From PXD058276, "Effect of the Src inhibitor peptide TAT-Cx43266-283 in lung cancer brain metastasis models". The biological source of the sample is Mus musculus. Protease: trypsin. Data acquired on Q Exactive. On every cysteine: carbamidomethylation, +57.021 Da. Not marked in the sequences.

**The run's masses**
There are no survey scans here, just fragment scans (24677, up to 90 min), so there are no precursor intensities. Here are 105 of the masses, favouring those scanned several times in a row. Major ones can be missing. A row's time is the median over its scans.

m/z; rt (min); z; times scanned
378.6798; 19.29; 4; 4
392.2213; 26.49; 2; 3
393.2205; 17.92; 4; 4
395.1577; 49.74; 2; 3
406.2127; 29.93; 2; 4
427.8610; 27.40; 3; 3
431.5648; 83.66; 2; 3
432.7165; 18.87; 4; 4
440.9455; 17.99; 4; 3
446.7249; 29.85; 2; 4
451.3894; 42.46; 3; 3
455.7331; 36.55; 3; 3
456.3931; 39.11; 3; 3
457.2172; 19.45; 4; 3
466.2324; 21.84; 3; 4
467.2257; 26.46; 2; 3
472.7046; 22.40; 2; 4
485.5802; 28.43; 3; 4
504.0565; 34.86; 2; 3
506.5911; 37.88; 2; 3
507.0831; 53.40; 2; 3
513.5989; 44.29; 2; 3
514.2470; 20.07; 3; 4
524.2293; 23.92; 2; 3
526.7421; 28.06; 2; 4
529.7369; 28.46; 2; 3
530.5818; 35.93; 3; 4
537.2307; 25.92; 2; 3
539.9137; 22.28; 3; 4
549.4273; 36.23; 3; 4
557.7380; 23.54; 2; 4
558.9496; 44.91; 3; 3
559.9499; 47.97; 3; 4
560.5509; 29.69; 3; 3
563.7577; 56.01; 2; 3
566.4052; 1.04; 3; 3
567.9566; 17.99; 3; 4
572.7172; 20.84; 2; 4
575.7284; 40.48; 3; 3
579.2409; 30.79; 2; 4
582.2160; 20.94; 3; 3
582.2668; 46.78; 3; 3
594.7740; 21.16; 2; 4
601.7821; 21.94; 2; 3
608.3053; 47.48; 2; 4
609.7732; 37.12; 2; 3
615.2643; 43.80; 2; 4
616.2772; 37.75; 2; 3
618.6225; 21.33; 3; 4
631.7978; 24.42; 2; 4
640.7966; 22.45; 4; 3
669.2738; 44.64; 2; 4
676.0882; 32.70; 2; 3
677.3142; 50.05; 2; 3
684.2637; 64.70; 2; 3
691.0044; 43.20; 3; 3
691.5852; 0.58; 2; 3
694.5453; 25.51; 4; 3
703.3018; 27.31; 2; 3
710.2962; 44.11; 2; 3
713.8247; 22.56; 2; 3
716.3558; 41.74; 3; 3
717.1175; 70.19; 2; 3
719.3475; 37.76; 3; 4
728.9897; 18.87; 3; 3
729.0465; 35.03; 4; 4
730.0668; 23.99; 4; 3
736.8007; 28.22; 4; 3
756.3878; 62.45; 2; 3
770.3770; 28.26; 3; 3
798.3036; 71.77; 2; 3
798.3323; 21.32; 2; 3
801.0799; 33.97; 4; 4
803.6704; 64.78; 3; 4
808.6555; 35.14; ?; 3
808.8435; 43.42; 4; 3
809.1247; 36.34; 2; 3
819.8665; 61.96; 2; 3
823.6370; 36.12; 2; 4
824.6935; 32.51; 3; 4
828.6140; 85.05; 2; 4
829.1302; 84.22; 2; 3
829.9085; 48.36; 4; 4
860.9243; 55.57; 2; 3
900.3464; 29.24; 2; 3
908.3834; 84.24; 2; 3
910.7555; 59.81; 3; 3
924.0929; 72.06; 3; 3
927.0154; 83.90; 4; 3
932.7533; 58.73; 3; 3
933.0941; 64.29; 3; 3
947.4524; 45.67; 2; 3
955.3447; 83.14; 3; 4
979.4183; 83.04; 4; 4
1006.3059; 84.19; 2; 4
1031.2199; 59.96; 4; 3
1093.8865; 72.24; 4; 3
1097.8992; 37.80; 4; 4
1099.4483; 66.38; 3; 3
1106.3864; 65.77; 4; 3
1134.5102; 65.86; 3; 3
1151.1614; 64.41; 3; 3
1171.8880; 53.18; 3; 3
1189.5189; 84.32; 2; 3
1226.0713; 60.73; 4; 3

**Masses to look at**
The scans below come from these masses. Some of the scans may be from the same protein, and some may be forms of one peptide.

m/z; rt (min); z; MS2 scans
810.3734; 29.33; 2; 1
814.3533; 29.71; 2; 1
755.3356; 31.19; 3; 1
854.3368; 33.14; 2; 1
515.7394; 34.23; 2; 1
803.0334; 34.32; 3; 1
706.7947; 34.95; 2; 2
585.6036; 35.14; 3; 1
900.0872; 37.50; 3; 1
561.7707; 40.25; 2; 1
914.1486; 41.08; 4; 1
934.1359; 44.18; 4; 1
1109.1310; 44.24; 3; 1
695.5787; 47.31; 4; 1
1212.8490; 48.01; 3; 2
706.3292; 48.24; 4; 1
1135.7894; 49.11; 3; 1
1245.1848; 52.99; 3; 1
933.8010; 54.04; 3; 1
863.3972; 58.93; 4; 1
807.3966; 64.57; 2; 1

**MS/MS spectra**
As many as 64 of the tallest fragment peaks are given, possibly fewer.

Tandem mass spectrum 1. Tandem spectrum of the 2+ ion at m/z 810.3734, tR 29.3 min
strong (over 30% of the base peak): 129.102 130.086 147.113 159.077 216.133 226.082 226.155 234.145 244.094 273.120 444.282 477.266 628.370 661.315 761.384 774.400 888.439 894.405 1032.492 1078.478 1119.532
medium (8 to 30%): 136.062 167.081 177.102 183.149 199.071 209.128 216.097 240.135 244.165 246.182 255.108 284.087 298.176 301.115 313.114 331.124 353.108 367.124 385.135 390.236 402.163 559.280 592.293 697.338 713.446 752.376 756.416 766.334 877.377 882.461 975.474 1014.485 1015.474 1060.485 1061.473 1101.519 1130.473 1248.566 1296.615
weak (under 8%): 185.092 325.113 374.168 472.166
Peptide call: KPGNNEGS[Phospho]GAPSPLSK
Conf.: 98%
From: Clathrin coat assembly protein AP180 (Snap91, Q61548)
Fragment matches: 761.384 -> precursor-H3PO4^2+; 444.282 -> y_4; 129.102 -> y_1-H2O; 234.145 -> y_2; 628.370 -> y_6; 226.155 -> b_2; 894.405 -> b_10-H3PO4; 147.113 -> y_1; 130.086 -> y_1-NH3; 244.094 -> internal NE; 226.082 -> internal NE-H2O; 216.133 -> y_2-H2O; 298.176 -> internal SPL; 882.461 -> y_10-H3PO4; 1296.615 -> y_14-H3PO4; 209.128 -> b_2-NH3; 301.115 -> internal NEG; 167.081 -> internal PS-H2O; 216.097 -> internal NE-CO; 185.092 -> internal PS

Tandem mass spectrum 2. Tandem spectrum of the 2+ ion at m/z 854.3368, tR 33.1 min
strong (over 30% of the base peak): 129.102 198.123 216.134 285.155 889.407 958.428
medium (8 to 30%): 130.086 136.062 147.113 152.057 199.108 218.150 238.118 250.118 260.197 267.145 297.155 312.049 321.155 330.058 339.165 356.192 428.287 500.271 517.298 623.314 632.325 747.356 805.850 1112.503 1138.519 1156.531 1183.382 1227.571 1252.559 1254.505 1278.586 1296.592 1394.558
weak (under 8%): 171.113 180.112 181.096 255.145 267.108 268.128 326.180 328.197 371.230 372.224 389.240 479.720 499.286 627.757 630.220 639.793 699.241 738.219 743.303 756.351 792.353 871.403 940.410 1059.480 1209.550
Peptide call: SKS[Phospho]APTS[Phospho]PCDQELK
Conf.: 98%
From: Protein kinase C epsilon type (Prkce, P16054)
Fragment matches: 129.102 -> y_1-H2O; 216.134 -> b_2; 889.407 -> y_7; 198.123 -> b_2-H2O; 285.155 -> b_3-H3PO4; 958.428 -> y_8-H3PO4; 356.192 -> b_4-H3PO4; 147.113 -> y_1; 260.197 -> y_2; 517.298 -> y_4; 1156.531 -> y_10-H3PO4; 1254.505 -> y_10; 199.108 -> b_2-NH3; 130.086 -> y_1-NH3; 632.325 -> y_5; 1227.571 -> y_11-H3PO4; 500.271 -> y_4-NH3; 1394.558 -> y_12-H3PO4; 627.757 -> y_10^2+; 871.403 -> y_7-H2O; 630.220 -> internal PCDQE; 371.230 -> y_3-H2O; 1059.480 -> y_9-H3PO4; 792.353 -> y_6; 738.219 -> internal PTS[Phospho]PCD; 499.286 -> y_4-H2O; 743.303 -> internal PCDQEL; 479.720 -> y_8-H3PO4^2+; 389.240 -> y_3

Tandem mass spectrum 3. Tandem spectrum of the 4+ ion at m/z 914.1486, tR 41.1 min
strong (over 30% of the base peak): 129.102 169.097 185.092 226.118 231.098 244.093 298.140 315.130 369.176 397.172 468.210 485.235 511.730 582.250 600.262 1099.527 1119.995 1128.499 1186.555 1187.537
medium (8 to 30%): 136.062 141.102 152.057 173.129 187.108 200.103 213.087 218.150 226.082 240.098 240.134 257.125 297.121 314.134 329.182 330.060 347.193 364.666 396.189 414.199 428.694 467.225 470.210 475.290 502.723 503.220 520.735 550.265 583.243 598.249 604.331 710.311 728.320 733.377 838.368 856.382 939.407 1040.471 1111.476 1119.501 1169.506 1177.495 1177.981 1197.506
Peptide call: QADVADQQTTELPAENGETENQSPAS[Phospho]EEEKEAK
Conf.: 99%
From: Non-histone chromosomal protein HMG-14 (Hmgn1, P18608)
Fragment matches: 1128.499 -> y_21-H3PO4^2+; 1099.527 -> y_10-H3PO4; 397.172 -> b_4-NH3; 129.102 -> y_1-H2O; 468.210 -> b_5-NH3; 315.130 -> b_3; 169.097 -> internal PA; 1186.555 -> y_11-H3PO4; 298.140 -> internal PAE; 244.093 -> internal DQ; 1187.537 -> b_11; 485.235 -> b_5; 582.250 -> b_6-H2O; 185.092 -> internal SP; 231.098 -> internal TE; 600.262 -> b_6; 1169.506 -> b_11-H2O; 213.087 -> internal TE-H2O; 218.150 -> y_2; 414.199 -> b_4; 1177.495 -> y_21^2+; 141.102 -> internal PA-CO; 200.103 -> b_2; 297.121 -> b_3-H2O; 475.290 -> y_4; 710.311 -> b_7-H2O; 733.377 -> y_6; 598.249 -> internal PAENGE; 838.368 -> b_8-H2O; 550.265 -> y_10-H3PO4^2+; 856.382 -> b_8; 604.331 -> y_5; 1197.506 -> y_10; 939.407 -> b_9-H2O; 467.225 -> b_5-H2O; 329.182 -> y_3-H2O; 728.320 -> b_7; 347.193 -> y_3; 583.243 -> b_6-NH3; 1040.471 -> b_10-H2O; 396.189 -> b_4-H2O; 257.125 -> internal QQ

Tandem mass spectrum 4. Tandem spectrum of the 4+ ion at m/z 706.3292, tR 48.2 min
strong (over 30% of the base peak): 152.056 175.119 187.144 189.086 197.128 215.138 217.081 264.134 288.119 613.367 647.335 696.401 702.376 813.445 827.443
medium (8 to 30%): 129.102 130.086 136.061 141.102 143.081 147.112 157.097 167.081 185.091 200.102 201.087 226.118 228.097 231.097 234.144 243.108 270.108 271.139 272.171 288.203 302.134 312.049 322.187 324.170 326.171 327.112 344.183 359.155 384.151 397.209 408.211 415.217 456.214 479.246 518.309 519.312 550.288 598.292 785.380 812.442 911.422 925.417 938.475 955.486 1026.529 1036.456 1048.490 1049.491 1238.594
Peptide call: LTEAPSCSVSISHVGPIADSS[Phospho]PAASSSK
Conf.: 20%
Could also be: LTEAPSCSVSISHVGPIADS[Phospho]SPAASSSK (confidence 15%); LTEAPSCS[Phospho]VSISHVGPIADSSPAASSSK (confidence 15%); LTEAPSCSVS[Phospho]ISHVGPIADSSPAASSSK (confidence 15%)
These differ only in where the modification sits.
From: PHD finger protein 24 (Phf24, Q80TL4), if the peptide is right
Fragment matches for the first candidate: 647.335 -> y_7; 197.128 -> b_2-H2O; 187.144 -> a_2; 215.138 -> b_2; 129.102 -> y_1-H2O; 326.171 -> b_3-H2O; 479.246 -> y_5; 302.134 -> internal TEA; 408.211 -> y_4; 415.217 -> b_4; 324.170 -> y_7^2+; 234.144 -> y_2; 397.209 -> b_4-H2O; 147.112 -> y_1; 130.086 -> y_1-NH3; 344.183 -> b_3; 550.288 -> y_6

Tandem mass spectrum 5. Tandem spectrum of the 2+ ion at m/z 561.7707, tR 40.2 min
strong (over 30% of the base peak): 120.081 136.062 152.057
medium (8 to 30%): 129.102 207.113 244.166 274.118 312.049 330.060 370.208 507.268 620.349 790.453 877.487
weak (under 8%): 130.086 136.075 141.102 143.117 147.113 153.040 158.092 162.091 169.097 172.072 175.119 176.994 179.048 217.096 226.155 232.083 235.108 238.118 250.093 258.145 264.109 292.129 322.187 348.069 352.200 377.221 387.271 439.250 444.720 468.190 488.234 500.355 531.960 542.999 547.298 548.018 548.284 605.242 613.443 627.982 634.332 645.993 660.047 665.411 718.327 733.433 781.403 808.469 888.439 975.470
Peptide call: FSGLLHGS[Phospho]PK
Conf.: 99%
From: Proline-serine-threonine phosphatase-interacting protein 1 (Pstpip1, P97814)
Fragment matches: 120.081 -> imm. F; 244.166 -> y_2; 207.113 -> a_2; 129.102 -> y_1-H2O; 370.208 -> y_4-H3PO4; 274.118 -> b_3-H2O; 790.453 -> y_8-H3PO4; 507.268 -> y_5-H3PO4; 620.349 -> y_6-H3PO4; 877.487 -> y_9-H3PO4; 147.113 -> y_1; 292.129 -> b_3; 258.145 -> internal SGL; 718.327 -> y_6; 605.242 -> y_5; 235.108 -> b_2; 733.433 -> y_7-H3PO4; 781.403 -> b_8-H3PO4; 226.155 -> y_2-H2O; 130.086 -> y_1-NH3; 975.470 -> y_9; 217.096 -> b_2-H2O; 439.250 -> y_9-H3PO4^2+; 888.439 -> y_8; 488.234 -> y_9^2+; 468.190 -> y_4; 444.720 -> y_8^2+

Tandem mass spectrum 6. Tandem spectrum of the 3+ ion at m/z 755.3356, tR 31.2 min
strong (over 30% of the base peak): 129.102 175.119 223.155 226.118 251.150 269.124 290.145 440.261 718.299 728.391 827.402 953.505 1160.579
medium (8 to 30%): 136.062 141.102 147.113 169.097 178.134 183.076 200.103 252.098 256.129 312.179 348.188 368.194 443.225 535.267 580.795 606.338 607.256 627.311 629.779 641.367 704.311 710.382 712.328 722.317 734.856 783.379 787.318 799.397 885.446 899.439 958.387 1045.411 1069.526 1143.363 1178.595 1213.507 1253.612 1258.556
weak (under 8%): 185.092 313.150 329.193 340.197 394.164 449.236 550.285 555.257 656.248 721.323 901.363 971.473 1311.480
Peptide call: KLAAGAESPQPASGNS[Phospho]PSEDDR
Conf.: 90%
From: Protein kinase C epsilon type (Prkce, P16054)
Fragment matches: 718.299 -> y_6; 728.391 -> b_8; 175.119 -> y_1; 953.505 -> b_10; 290.145 -> y_2; 1045.411 -> y_10-H3PO4; 200.103 -> internal AAG; 1213.507 -> y_12-H3PO4; 607.256 -> y_12-H3PO4^2+; 710.382 -> b_8-H2O; 256.129 -> internal PAS; 958.387 -> y_9-H3PO4; 641.367 -> b_7; 312.179 -> b_7-H2O^2+; 787.318 -> y_7-H3PO4; 394.164 -> y_7-H3PO4^2+; 656.248 -> y_12^2+; 1311.480 -> y_12; 901.363 -> y_8-H3PO4; 313.150 -> internal SPQ

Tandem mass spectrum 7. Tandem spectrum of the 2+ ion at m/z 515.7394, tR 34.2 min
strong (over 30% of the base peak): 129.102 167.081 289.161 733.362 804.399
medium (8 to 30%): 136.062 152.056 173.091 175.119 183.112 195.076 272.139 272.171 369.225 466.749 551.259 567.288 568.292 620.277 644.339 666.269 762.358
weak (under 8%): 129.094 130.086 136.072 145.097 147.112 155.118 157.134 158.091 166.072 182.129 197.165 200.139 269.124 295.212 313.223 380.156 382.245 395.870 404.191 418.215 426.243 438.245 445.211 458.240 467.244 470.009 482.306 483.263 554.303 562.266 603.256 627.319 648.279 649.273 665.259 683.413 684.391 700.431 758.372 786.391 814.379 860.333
Peptide call: KALS[Phospho]FDNR
Conf.: 99%
From: Protein kinase C epsilon type (Prkce, P16054)
Fragment matches: 289.161 -> y_2; 804.399 -> y_7-H3PO4; 733.362 -> y_6-H3PO4; 175.119 -> y_1; 620.277 -> y_5-H3PO4; 272.139 -> y_2-NH3; 644.339 -> b_6-H3PO4; 466.749 -> precursor-H3PO4^2+; 551.259 -> y_4; 183.112 -> b_2-NH3; 200.139 -> b_2; 295.212 -> b_3-H2O; 158.091 -> y_1-NH3; 313.223 -> b_3; 182.129 -> b_2-H2O; 382.245 -> b_4-H3PO4; 404.191 -> y_3

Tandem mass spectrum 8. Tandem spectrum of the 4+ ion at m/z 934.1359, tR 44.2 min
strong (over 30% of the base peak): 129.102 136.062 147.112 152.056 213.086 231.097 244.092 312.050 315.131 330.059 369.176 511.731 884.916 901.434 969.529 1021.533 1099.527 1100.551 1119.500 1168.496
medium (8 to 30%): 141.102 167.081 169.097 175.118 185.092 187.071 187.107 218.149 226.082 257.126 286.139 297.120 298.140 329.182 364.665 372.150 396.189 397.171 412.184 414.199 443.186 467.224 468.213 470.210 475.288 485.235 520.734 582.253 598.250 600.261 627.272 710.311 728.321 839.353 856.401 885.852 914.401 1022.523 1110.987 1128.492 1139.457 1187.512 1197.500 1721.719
Relative to scan 3, the neutral mass is about 79.95 Da heavier. Recurring here: scan 3's b_4, b_5, b_6, b_7, b_11, y_2, y_4 and y_10.
Peptide call: QADVADQQTTELPAENGETENQS[Phospho]PAS[Phospho]EEEKEAK
Conf.: 80%
Could also be: QADVADQQTTELPAENGET[Phospho]ENQSPAS[Phospho]EEEKEAK (confidence 5%)
These differ only in where the modification sits.
From: Non-histone chromosomal protein HMG-14 (Hmgn1, P18608)
Fragment matches for the first candidate: 1099.527 -> y_10-H3PO4; 129.102 -> y_1-H2O; 147.112 -> y_1; 315.131 -> b_3; 600.261 -> b_6; 397.171 -> b_4-NH3; 582.253 -> b_6-H2O; 218.149 -> y_2; 475.288 -> y_4; 396.189 -> b_4-H2O; 414.199 -> b_4; 485.235 -> b_5; 728.321 -> b_7; 710.311 -> b_7-H2O; 298.140 -> internal PAE; 598.250 -> internal PAENGE; 468.213 -> b_5-NH3; 467.224 -> b_5-H2O; 839.353 -> b_8-NH3; 329.182 -> y_3-H2O; 1187.512 -> b_11; 372.150 -> internal DQQ; 297.120 -> b_3-H2O; 443.186 -> internal ADQQ; 286.139 -> internal ADV; 1197.500 -> y_10; 412.184 -> internal PAEN

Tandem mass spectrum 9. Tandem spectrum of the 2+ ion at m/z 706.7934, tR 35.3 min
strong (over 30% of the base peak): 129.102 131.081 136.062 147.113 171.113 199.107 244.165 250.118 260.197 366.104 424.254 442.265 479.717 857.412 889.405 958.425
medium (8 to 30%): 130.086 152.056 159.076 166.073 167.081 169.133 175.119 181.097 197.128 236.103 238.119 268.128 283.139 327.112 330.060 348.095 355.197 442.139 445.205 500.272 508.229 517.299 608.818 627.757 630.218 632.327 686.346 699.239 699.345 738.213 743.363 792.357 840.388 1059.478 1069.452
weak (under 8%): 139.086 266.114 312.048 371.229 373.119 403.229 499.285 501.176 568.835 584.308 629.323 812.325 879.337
Compared with scan 2, this peptide measures about 295.09 Da lighter. Shared peaks include that scan's y_1, y_2, y_4, y_5, y_6, y_7 and y_10^2+.
Peptide call: SAPTS[Phospho]PCDQELK
Conf.: 98%
From: Protein kinase C epsilon type (Prkce, P16054)
Fragment matches: 889.405 -> y_7; 479.717 -> y_8-H3PO4^2+; 129.102 -> y_1-H2O; 147.113 -> y_1; 260.197 -> y_2; 958.425 -> y_8-H3PO4; 131.081 -> a_2; 366.104 -> internal PTS[Phospho]; 632.327 -> y_5; 792.357 -> y_6; 130.086 -> y_1-NH3; 445.205 -> y_7^2+; 517.299 -> y_4; 627.757 -> y_10^2+; 500.272 -> y_4-NH3; 1059.478 -> y_9-H3PO4; 348.095 -> internal PTS[Phospho]-H2O; 738.213 -> internal PTS[Phospho]PCD; 630.218 -> internal PCDQE; 159.076 -> b_2; 238.119 -> b_3-H2O; 371.229 -> y_3-H2O; 499.285 -> y_4-H2O; 501.176 -> internal PCDQ; 373.119 -> internal PCD

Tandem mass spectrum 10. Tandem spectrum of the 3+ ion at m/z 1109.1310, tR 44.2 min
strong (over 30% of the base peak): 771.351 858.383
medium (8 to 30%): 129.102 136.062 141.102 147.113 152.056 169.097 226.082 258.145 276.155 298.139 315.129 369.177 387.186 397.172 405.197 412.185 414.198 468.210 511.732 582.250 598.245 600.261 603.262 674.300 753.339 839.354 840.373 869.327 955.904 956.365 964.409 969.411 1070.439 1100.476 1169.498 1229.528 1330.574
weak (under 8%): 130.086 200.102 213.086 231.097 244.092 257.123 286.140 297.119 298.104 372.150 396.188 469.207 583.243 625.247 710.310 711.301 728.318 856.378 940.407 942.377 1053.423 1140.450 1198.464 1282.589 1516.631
Against scan 3, this peptide measures about 328.19 Da lighter. The peaks in common include that scan's b_2, b_3, b_4, b_6, b_7 and b_8. Moved by the same mass: that scan's y_10 to 869.327 (y_7 here).
Peptide call: QADVADQQTTELPAENGETENQSPAS[Phospho]EEEK
Conf.: 99%
From: Non-histone chromosomal protein HMG-14 (Hmgn1, P18608)
Fragment matches: 771.351 -> y_7-H3PO4; 858.383 -> y_8-H3PO4; 603.262 -> y_5-H3PO4; 869.327 -> y_7; 298.139 -> internal PAE; 397.172 -> b_4-NH3; 956.365 -> y_8; 1100.476 -> y_10-H3PO4; 964.409 -> y_18-H3PO4^2+; 169.097 -> internal PA; 468.210 -> b_5-NH3; 315.129 -> b_3; 147.113 -> y_1; 674.300 -> y_6-H3PO4; 412.185 -> internal PAEN; 598.245 -> internal PAENGE; 1330.574 -> y_12-H3PO4; 258.145 -> y_2-H2O; 129.102 -> y_1-H2O; 839.354 -> b_8-NH3; 387.186 -> y_3-H2O; 276.155 -> y_2; 582.250 -> b_6-H2O; 141.102 -> internal PA-CO; 1229.528 -> y_11-H3PO4; 1169.498 -> b_11-H2O; 405.197 -> y_3; 414.198 -> b_4; 600.261 -> b_6; 297.119 -> b_3-H2O; 1282.589 -> b_12-H2O; 231.097 -> internal TE; 469.207 -> internal PAENG; 728.318 -> b_7; 298.104 -> b_3-NH3; 710.310 -> b_7-H2O; 286.140 -> internal ADV; 396.188 -> b_4-H2O; 856.378 -> b_8; 372.150 -> internal DQQ; 130.086 -> y_1-NH3; 940.407 -> b_9-NH3; 213.086 -> internal TE-H2O; 200.102 -> b_2; 1198.464 -> y_10; 244.092 -> internal DQ; 257.123 -> internal QQ; 1516.631 -> y_14-H3PO4

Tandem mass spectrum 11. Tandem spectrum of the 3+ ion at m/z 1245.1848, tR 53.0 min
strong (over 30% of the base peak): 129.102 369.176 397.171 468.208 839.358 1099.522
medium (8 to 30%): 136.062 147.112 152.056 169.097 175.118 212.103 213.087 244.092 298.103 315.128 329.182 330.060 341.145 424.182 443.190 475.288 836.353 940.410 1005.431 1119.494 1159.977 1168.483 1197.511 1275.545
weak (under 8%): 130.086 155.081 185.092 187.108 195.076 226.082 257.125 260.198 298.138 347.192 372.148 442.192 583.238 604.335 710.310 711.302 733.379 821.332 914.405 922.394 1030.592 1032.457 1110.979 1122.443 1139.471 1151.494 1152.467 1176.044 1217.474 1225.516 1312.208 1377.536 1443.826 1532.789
Relative to scan 3, the neutral mass is about 79.97 Da heavier. The peaks in common include scan 3's b_3, y_3, y_4, y_5, y_6 and y_10. Moved by the same mass, divided by the ion's charge: that scan's y_21^2+ to 1217.474.
Peptide call: QADVADQQTTELPAENGETENQS[Phospho]PAS[Phospho]EEEKEAK
Conf.: 80%
Could also be: QADVADQQTTELPAENGET[Phospho]ENQSPAS[Phospho]EEEKEAK (confidence 5%)
These differ only in where the modification sits.
From: Non-histone chromosomal protein HMG-14 (Hmgn1, P18608)
Fragment matches for the first candidate: 397.171 -> b_4-NH3; 468.208 -> b_5-NH3; 1099.522 -> y_10-H3PO4; 129.102 -> y_1-H2O; 839.358 -> b_8-NH3; 1168.483 -> y_21-H3PO4^2+; 244.092 -> internal DQ; 940.410 -> b_9-NH3; 298.103 -> b_3-NH3; 169.097 -> internal PA; 147.112 -> y_1; 315.128 -> b_3; 1197.511 -> y_10; 475.288 -> y_4; 329.182 -> y_3-H2O; 443.190 -> internal ADQQ; 257.125 -> internal QQ; 583.238 -> b_6-NH3; 347.192 -> y_3; 298.138 -> internal PAE; 711.302 -> b_7-NH3; 604.335 -> y_5; 1217.474 -> y_21^2+; 710.310 -> b_7-H2O; 733.379 -> y_6; 130.086 -> y_1-NH3

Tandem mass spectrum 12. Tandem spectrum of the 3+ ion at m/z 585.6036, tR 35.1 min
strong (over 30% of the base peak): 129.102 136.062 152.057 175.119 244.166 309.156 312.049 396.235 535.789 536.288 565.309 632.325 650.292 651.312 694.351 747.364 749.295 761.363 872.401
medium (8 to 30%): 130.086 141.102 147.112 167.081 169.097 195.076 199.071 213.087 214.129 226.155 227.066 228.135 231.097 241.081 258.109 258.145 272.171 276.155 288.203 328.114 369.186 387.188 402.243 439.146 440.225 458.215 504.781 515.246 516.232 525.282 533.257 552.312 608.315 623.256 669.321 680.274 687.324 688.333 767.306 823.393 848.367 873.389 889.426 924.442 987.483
Peptide call: RGT[Phospho]VEGSVQEVQEEK
Conf.: 99%
From: PHD finger protein 24 (Phf24, Q80TL4)
Fragment matches: 749.295 -> b_7-H2O; 129.102 -> y_1-H2O; 872.401 -> y_7-NH3; 761.363 -> y_6; 396.235 -> b_4-H3PO4; 632.325 -> y_5; 889.426 -> y_7; 669.321 -> b_7-H3PO4; 516.232 -> y_4-NH3; 147.112 -> y_1; 680.274 -> b_6; 767.306 -> b_7; 387.188 -> y_3-H2O; 848.367 -> b_8-H2O; 515.246 -> y_4-H2O; 533.257 -> y_4; 214.129 -> b_2; 525.282 -> b_5-H3PO4; 276.155 -> y_2; 258.145 -> y_2-H2O; 623.256 -> b_5; 130.086 -> y_1-NH3

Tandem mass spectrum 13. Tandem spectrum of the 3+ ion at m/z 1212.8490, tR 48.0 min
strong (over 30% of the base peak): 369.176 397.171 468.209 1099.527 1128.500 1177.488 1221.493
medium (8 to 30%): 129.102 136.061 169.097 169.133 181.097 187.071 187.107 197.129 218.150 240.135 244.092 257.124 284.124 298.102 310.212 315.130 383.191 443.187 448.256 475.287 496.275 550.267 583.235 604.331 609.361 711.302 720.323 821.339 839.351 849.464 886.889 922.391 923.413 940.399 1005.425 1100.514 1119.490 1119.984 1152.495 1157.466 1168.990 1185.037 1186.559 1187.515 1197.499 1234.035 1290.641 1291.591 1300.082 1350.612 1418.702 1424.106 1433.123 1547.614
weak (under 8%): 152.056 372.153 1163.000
Relative to scan 3, the neutral mass is about 17.04 Da lighter. Recurring here: that scan's y_2, y_4, y_5, y_10 and y_21^2+. Shifted by that mass: that scan's b_6 to 583.235, b_8 to 839.351.
Peptide call: [Gln->pyro-Glu]-QADVADQQTTELPAENGETENQSPAS[Phospho]EEEKEAK
Conf.: 90%
From: Non-histone chromosomal protein HMG-14 (Hmgn1, P18608)
Fragment matches: 397.171 -> b_4; 369.176 -> a_4; 1128.500 -> y_21-H3PO4^2+; 468.209 -> b_5; 1099.527 -> y_10-H3PO4; 1177.488 -> y_21^2+; 839.351 -> b_8; 940.399 -> b_9; 1185.037 -> y_22-H3PO4^2+; 583.235 -> b_6; 1186.559 -> y_11-H3PO4; 1197.499 -> y_10; 129.102 -> y_1-H2O; 169.097 -> internal PA; 298.102 -> b_3; 443.187 -> internal ADQQ; 244.092 -> internal DQ; 1234.035 -> y_22^2+; 315.130 -> internal ADQ; 604.331 -> y_5; 550.267 -> y_10-H3PO4^2+; 218.150 -> y_2; 711.302 -> b_7; 1350.612 -> y_25-H3PO4^2+; 187.071 -> internal AD; 475.287 -> y_4; 257.124 -> internal QQ; 821.339 -> b_8-H2O; 1300.082 -> y_24-H3PO4^2+; 922.391 -> b_9-H2O; 372.153 -> internal DQQ

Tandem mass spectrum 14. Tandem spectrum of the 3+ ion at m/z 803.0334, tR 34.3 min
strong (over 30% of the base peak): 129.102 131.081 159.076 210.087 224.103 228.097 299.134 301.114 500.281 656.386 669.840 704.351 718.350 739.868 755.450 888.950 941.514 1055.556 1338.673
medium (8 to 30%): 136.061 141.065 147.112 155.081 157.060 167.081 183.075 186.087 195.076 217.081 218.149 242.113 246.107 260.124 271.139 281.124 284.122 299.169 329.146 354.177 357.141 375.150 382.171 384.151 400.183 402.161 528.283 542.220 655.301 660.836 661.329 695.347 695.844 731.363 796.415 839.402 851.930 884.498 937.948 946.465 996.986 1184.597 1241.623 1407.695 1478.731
Peptide call: ASSATDGQLAS[Phospho]PGENGEVRPGQAK
Conf.: 99%
From: Protein kinase C epsilon type (Prkce, P16054)
Fragment matches: 669.840 -> y_13^2+; 228.097 -> b_3-H2O; 739.868 -> y_15-H3PO4^2+; 1338.673 -> y_13; 704.351 -> y_14-H3PO4^2+; 500.281 -> y_5; 159.076 -> b_2; 755.450 -> y_7; 1055.556 -> y_10; 299.134 -> b_4-H2O; 888.950 -> y_18-H3PO4^2+; 941.514 -> y_9; 131.081 -> a_2; 301.114 -> internal DGQ; 656.386 -> y_6; 129.102 -> y_1-H2O; 1478.731 -> y_15-H3PO4; 1241.623 -> y_12; 796.415 -> y_16-H3PO4^2+; 186.087 -> internal GQ; 946.465 -> y_19-H3PO4^2+; 661.329 -> y_13-NH3^2+; 996.986 -> y_20-H3PO4^2+; 260.124 -> internal SAT; 217.081 -> internal TD; 147.112 -> y_1; 1184.597 -> y_11; 402.161 -> internal TDGQ; 660.836 -> y_13-H2O^2+; 284.122 -> internal PGE; 1407.695 -> y_14-H3PO4; 218.149 -> y_2; 242.113 -> internal SAT-H2O; 246.107 -> b_3; 141.065 -> b_2-H2O; 528.283 -> y_10^2+; 400.183 -> b_5-H2O; 354.177 -> internal PGQA; 155.081 -> internal PG; 375.150 -> internal SATD; 884.498 -> y_8; 299.169 -> internal GQL

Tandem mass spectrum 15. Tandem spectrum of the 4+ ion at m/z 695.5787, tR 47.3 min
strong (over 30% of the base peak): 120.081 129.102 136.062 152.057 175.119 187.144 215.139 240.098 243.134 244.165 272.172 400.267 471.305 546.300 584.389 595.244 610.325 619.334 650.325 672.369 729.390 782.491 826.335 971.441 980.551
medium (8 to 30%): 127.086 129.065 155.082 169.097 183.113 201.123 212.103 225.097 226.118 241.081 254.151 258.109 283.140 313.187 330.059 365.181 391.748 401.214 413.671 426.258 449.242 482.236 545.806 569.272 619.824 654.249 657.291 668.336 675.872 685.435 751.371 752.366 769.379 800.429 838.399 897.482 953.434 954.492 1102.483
Peptide call: SGISHSVTSDMQTIEQES[Phospho]PTLAKPR
Conf.: 99%
From: ADP-ribosylation factor GTPase-activating protein 3 (Arfgap3, Q9D8S3)
Fragment matches: 272.172 -> y_2; 971.441 -> b_10; 471.305 -> y_4; 243.134 -> internal IE; 175.119 -> y_1; 215.139 -> internal TI; 782.491 -> y_7; 187.144 -> internal TI-CO; 400.267 -> y_3; 980.551 -> y_9-H3PO4; 650.325 -> b_7-H2O; 584.389 -> y_5; 619.334 -> y_11-H3PO4^2+; 240.098 -> internal EQ-H2O; 668.336 -> b_7; 569.272 -> b_6; 1102.483 -> b_11; 769.379 -> b_8; 201.123 -> internal IS; 685.435 -> y_6; 426.258 -> y_8-H3PO4^2+; 675.872 -> y_12-H3PO4^2+; 391.748 -> y_7^2+; 225.097 -> internal SH; 482.236 -> b_5; 751.371 -> b_8-H2O; 953.434 -> b_10-H2O; 838.399 -> b_9-H2O; 258.109 -> internal EQ; 183.113 -> internal IS-H2O; 657.291 -> b_13-H2O^2+

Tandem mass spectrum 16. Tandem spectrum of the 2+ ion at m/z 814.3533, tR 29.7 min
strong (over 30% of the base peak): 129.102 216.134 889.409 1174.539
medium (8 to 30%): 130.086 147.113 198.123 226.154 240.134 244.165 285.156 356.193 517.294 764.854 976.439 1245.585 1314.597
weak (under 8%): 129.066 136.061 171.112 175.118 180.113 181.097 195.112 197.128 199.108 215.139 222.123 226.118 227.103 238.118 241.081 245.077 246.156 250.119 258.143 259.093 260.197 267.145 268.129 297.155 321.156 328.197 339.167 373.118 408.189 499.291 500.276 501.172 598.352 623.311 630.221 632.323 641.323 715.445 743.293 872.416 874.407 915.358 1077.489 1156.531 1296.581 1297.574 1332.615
Relative to scan 2, this peptide measures about 79.97 Da lighter. The peaks in common include that scan's b_2, y_1, y_2, y_4, y_5 and y_7. Moved by the same mass: that scan's y_10 to 1174.539.
Peptide call: SKS[Phospho]APTSPCDQELK
Conf.: 85%
Could also be: S[Phospho]KSAPTSPCDQELK (confidence 15%)
These differ only in where the modification sits.
From: Protein kinase C epsilon type (Prkce, P16054)
Fragment matches for the first candidate: 129.102 -> y_1-H2O; 1174.539 -> y_10; 216.134 -> b_2; 889.409 -> y_7; 1314.597 -> y_12-H3PO4; 198.123 -> b_2-H2O; 285.156 -> b_3-H3PO4; 356.193 -> b_4-H3PO4; 1245.585 -> y_11; 147.113 -> y_1; 976.439 -> y_8; 517.294 -> y_4; 130.086 -> y_1-NH3; 260.197 -> y_2; 199.108 -> b_2-NH3; 1077.489 -> y_9; 500.276 -> y_4-NH3; 630.221 -> internal PCDQE; 373.118 -> internal PCD; 632.323 -> y_5; 499.291 -> y_4-H2O; 641.323 -> b_7-H3PO4; 501.172 -> internal PCDQ; 1156.531 -> y_10-H2O

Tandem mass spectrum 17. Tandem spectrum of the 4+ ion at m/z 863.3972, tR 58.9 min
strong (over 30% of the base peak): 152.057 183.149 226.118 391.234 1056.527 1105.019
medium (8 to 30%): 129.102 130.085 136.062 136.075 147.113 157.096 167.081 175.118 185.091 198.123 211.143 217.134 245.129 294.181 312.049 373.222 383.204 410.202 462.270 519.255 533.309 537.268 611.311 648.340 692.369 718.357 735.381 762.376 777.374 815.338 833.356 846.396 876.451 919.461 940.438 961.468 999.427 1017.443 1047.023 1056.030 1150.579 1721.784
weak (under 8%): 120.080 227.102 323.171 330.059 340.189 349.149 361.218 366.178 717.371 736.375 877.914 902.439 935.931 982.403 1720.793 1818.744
Peptide call: no reliable match

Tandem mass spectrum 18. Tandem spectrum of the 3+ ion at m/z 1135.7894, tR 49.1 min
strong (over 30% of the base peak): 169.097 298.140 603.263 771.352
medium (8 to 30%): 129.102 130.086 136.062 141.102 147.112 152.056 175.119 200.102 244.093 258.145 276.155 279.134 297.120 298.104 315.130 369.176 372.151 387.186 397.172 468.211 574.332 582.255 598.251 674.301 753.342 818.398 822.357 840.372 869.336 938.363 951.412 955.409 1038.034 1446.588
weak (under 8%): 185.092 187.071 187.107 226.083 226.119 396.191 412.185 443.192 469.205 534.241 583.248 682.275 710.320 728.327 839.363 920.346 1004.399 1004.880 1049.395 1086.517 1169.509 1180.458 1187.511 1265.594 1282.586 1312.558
Relative to scan 10, this peptide measures about 79.98 Da heavier. Shared peaks include scan 10's b_2, b_3, b_7, y_1, y_2 and y_7.
Peptide call: QADVADQQTTELPAENGETENQS[Phospho]PAS[Phospho]EEEK
Conf.: 90%
From: Non-histone chromosomal protein HMG-14 (Hmgn1, P18608)
Fragment matches: 771.352 -> y_7-H3PO4; 603.263 -> y_5-H3PO4; 298.140 -> internal PAE; 169.097 -> internal PA; 129.102 -> y_1-H2O; 315.130 -> b_3; 387.186 -> y_3-H2O; 397.172 -> b_4-NH3; 869.336 -> y_7; 938.363 -> y_8-H3PO4; 141.102 -> internal PA-CO; 147.112 -> y_1; 582.255 -> b_6-H2O; 276.155 -> y_2; 468.211 -> b_5-NH3; 598.251 -> internal PAENGE; 674.301 -> y_6-H3PO4; 258.145 -> y_2-H2O; 130.086 -> y_1-NH3; 297.120 -> b_3-H2O; 244.093 -> internal DQ; 372.151 -> internal DQQ; 298.104 -> b_3-NH3; 200.102 -> b_2; 839.363 -> b_8-NH3; 1180.458 -> y_10-H3PO4; 728.327 -> b_7; 187.071 -> internal AD; 412.185 -> internal PAEN; 1187.511 -> b_11; 920.346 -> y_16-H3PO4^2+; 710.320 -> b_7-H2O; 534.241 -> y_4; 469.205 -> internal PAENG; 1282.586 -> b_12-H2O; 1169.509 -> b_11-H2O; 396.191 -> b_4-H2O; 1004.399 -> y_18-H3PO4^2+

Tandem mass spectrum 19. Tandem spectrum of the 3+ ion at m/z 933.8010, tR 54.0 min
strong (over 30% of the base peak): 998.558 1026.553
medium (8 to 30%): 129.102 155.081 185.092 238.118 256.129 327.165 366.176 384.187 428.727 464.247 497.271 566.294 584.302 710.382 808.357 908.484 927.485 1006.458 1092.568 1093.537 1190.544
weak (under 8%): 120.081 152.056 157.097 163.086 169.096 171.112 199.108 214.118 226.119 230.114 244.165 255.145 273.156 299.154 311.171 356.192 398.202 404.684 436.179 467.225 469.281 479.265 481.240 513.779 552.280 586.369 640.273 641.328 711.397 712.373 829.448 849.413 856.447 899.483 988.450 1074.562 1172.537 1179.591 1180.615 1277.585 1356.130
Peptide call: VAAAAGSGPSPPCSPGHDRERQPLLDR isolated at M+1
Conf.: 30%
From: Phosphatidylinositol 4-kinase type 2-alpha (Pi4k2a, Q2TBE6), if the peptide is right
Fragment matches: 1026.553 -> y_8; 513.779 -> y_8^2+; 1179.591 -> y_21^2+; 171.112 -> b_2

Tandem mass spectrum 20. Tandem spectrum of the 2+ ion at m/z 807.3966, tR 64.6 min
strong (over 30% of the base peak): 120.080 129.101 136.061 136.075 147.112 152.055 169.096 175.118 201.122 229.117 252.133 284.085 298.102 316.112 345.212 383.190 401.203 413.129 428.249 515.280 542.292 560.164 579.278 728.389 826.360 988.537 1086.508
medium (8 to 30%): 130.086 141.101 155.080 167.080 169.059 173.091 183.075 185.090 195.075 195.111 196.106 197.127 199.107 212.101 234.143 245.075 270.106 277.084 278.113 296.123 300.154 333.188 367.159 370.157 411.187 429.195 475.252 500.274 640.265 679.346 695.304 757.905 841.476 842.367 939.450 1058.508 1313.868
Peptide call: EADLVFISVNT[Phospho]PTK
Conf.: 99%
From: UDP-glucose 6-dehydrogenase (Ugdh, O70475)
Fragment matches: 316.112 -> b_3; 120.080 -> imm. F; 988.537 -> y_9-H3PO4; 1086.508 -> y_9; 826.360 -> y_7; 147.112 -> y_1; 129.101 -> y_1-H2O; 298.102 -> b_3-H2O; 345.212 -> y_3; 728.389 -> y_7-H3PO4; 542.292 -> y_5-H3PO4; 428.249 -> y_4-H3PO4; 401.203 -> a_4; 130.086 -> y_1-NH3; 939.450 -> y_8; 429.195 -> b_4; 300.154 -> internal ADL; 475.252 -> internal DLVF; 411.187 -> b_4-H2O; 183.075 -> b_2-H2O; 841.476 -> y_8-H3PO4; 640.265 -> y_5; 173.091 -> a_2

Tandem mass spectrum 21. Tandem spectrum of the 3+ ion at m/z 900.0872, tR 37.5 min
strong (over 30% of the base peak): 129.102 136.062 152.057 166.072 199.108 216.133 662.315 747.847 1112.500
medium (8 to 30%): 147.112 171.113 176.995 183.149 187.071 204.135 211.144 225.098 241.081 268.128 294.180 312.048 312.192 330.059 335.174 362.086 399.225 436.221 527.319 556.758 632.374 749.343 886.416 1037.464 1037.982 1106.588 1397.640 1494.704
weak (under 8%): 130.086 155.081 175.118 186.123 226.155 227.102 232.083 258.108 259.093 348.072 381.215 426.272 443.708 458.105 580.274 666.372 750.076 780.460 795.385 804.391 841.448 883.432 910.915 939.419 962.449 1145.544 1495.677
Peptide call: TPISKPGVGEAS[Phospho]PPSTPEHSPETMGK
Conf.: 99%
From: Crystallin beta-gamma domain containing 1 (Crybg1, A0A0G2JG52)
Fragment matches: 129.102 -> y_1-H2O; 1112.500 -> y_10; 662.315 -> y_6; 747.847 -> y_14^2+; 216.133 -> internal SK; 199.108 -> b_2; 399.225 -> b_4; 312.192 -> b_3; 749.343 -> y_7; 204.135 -> y_2; 1037.464 -> y_21-H3PO4^2+; 527.319 -> b_5; 171.113 -> a_2; 1397.640 -> y_13; 147.112 -> y_1; 436.221 -> y_4; 1106.588 -> b_12-H3PO4; 886.416 -> y_8; 335.174 -> y_3; 1494.704 -> y_14; 556.758 -> y_10^2+; 225.098 -> internal HS; 183.149 -> internal PI-CO; 294.180 -> b_3-H2O; 187.071 -> internal GE; 211.144 -> internal PI; 130.086 -> y_1-NH3; 155.081 -> internal PG; 426.272 -> internal PISK; 226.155 -> internal KP; 381.215 -> b_4-H2O; 186.123 -> y_2-H2O; 910.915 -> y_18-H3PO4^2+; 258.108 -> internal GEA; 227.102 -> internal PE; 443.708 -> y_8^2+; 780.460 -> b_8

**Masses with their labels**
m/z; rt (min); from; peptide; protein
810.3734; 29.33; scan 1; KPGNNEGS[Phospho]GAPSPLSK; Snap91
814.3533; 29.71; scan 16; SKS[Phospho]APTSPCDQELK (site uncertain); Prkce
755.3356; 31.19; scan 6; KLAAGAESPQPASGNS[Phospho]PSEDDR; Prkce
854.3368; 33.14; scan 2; SKS[Phospho]APTS[Phospho]PCDQELK; Prkce
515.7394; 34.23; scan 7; KALS[Phospho]FDNR; Prkce
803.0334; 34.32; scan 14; ASSATDGQLAS[Phospho]PGENGEVRPGQAK; Prkce
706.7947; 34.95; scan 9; SAPTS[Phospho]PCDQELK; Prkce
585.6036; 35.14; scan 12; RGT[Phospho]VEGSVQEVQEEK; Phf24
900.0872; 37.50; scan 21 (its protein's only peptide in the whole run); TPISKPGVGEAS[Phospho]PPSTPEHSPETMGK; Crybg1 (rests on one peptide)
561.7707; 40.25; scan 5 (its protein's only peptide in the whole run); FSGLLHGS[Phospho]PK; Pstpip1 (rests on one peptide)
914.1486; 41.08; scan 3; QADVADQQTTELPAENGETENQSPAS[Phospho]EEEKEAK; Hmgn1
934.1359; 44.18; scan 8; QADVADQQTTELPAENGETENQS[Phospho]PAS[Phospho]EEEKEAK (site uncertain); Hmgn1
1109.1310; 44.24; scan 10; QADVADQQTTELPAENGETENQSPAS[Phospho]EEEK; Hmgn1
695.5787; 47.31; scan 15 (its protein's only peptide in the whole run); SGISHSVTSDMQTIEQES[Phospho]PTLAKPR; Arfgap3 (rests on one peptide)
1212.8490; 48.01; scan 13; [Gln->pyro-Glu]-QADVADQQTTELPAENGETENQSPAS[Phospho]EEEKEAK; Hmgn1
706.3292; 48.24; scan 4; LTEAPSCSVSISHVGPIADSS[Phospho]PAASSSK (only a guess); Phf24, if the peptide is right
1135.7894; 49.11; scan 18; QADVADQQTTELPAENGETENQS[Phospho]PAS[Phospho]EEEK; Hmgn1
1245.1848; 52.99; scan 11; QADVADQQTTELPAENGETENQS[Phospho]PAS[Phospho]EEEKEAK (site uncertain); Hmgn1
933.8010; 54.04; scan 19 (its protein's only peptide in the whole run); VAAAAGSGPSPPCSPGHDRERQPLLDR isolated at M+1 (only a guess); Pi4k2a, if the peptide is right (rests on one peptide)
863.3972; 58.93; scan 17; no label; -
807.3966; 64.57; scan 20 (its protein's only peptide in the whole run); EADLVFISVNT[Phospho]PTK; Ugdh (rests on one peptide)

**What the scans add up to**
- Scans 2, 6, 7, 9, 14 and 16: 5 peptides of Protein kinase C epsilon type (Prkce, P16054). These scans cover residues 322-357, 365-372 and 378-401 of its 737 residues.
- Scans 3, 8, 10, 11, 13 and 18: 2 peptides of Non-histone chromosomal protein HMG-14 (Hmgn1, P18608). These scans cover residues 62-94 of its 96 residues.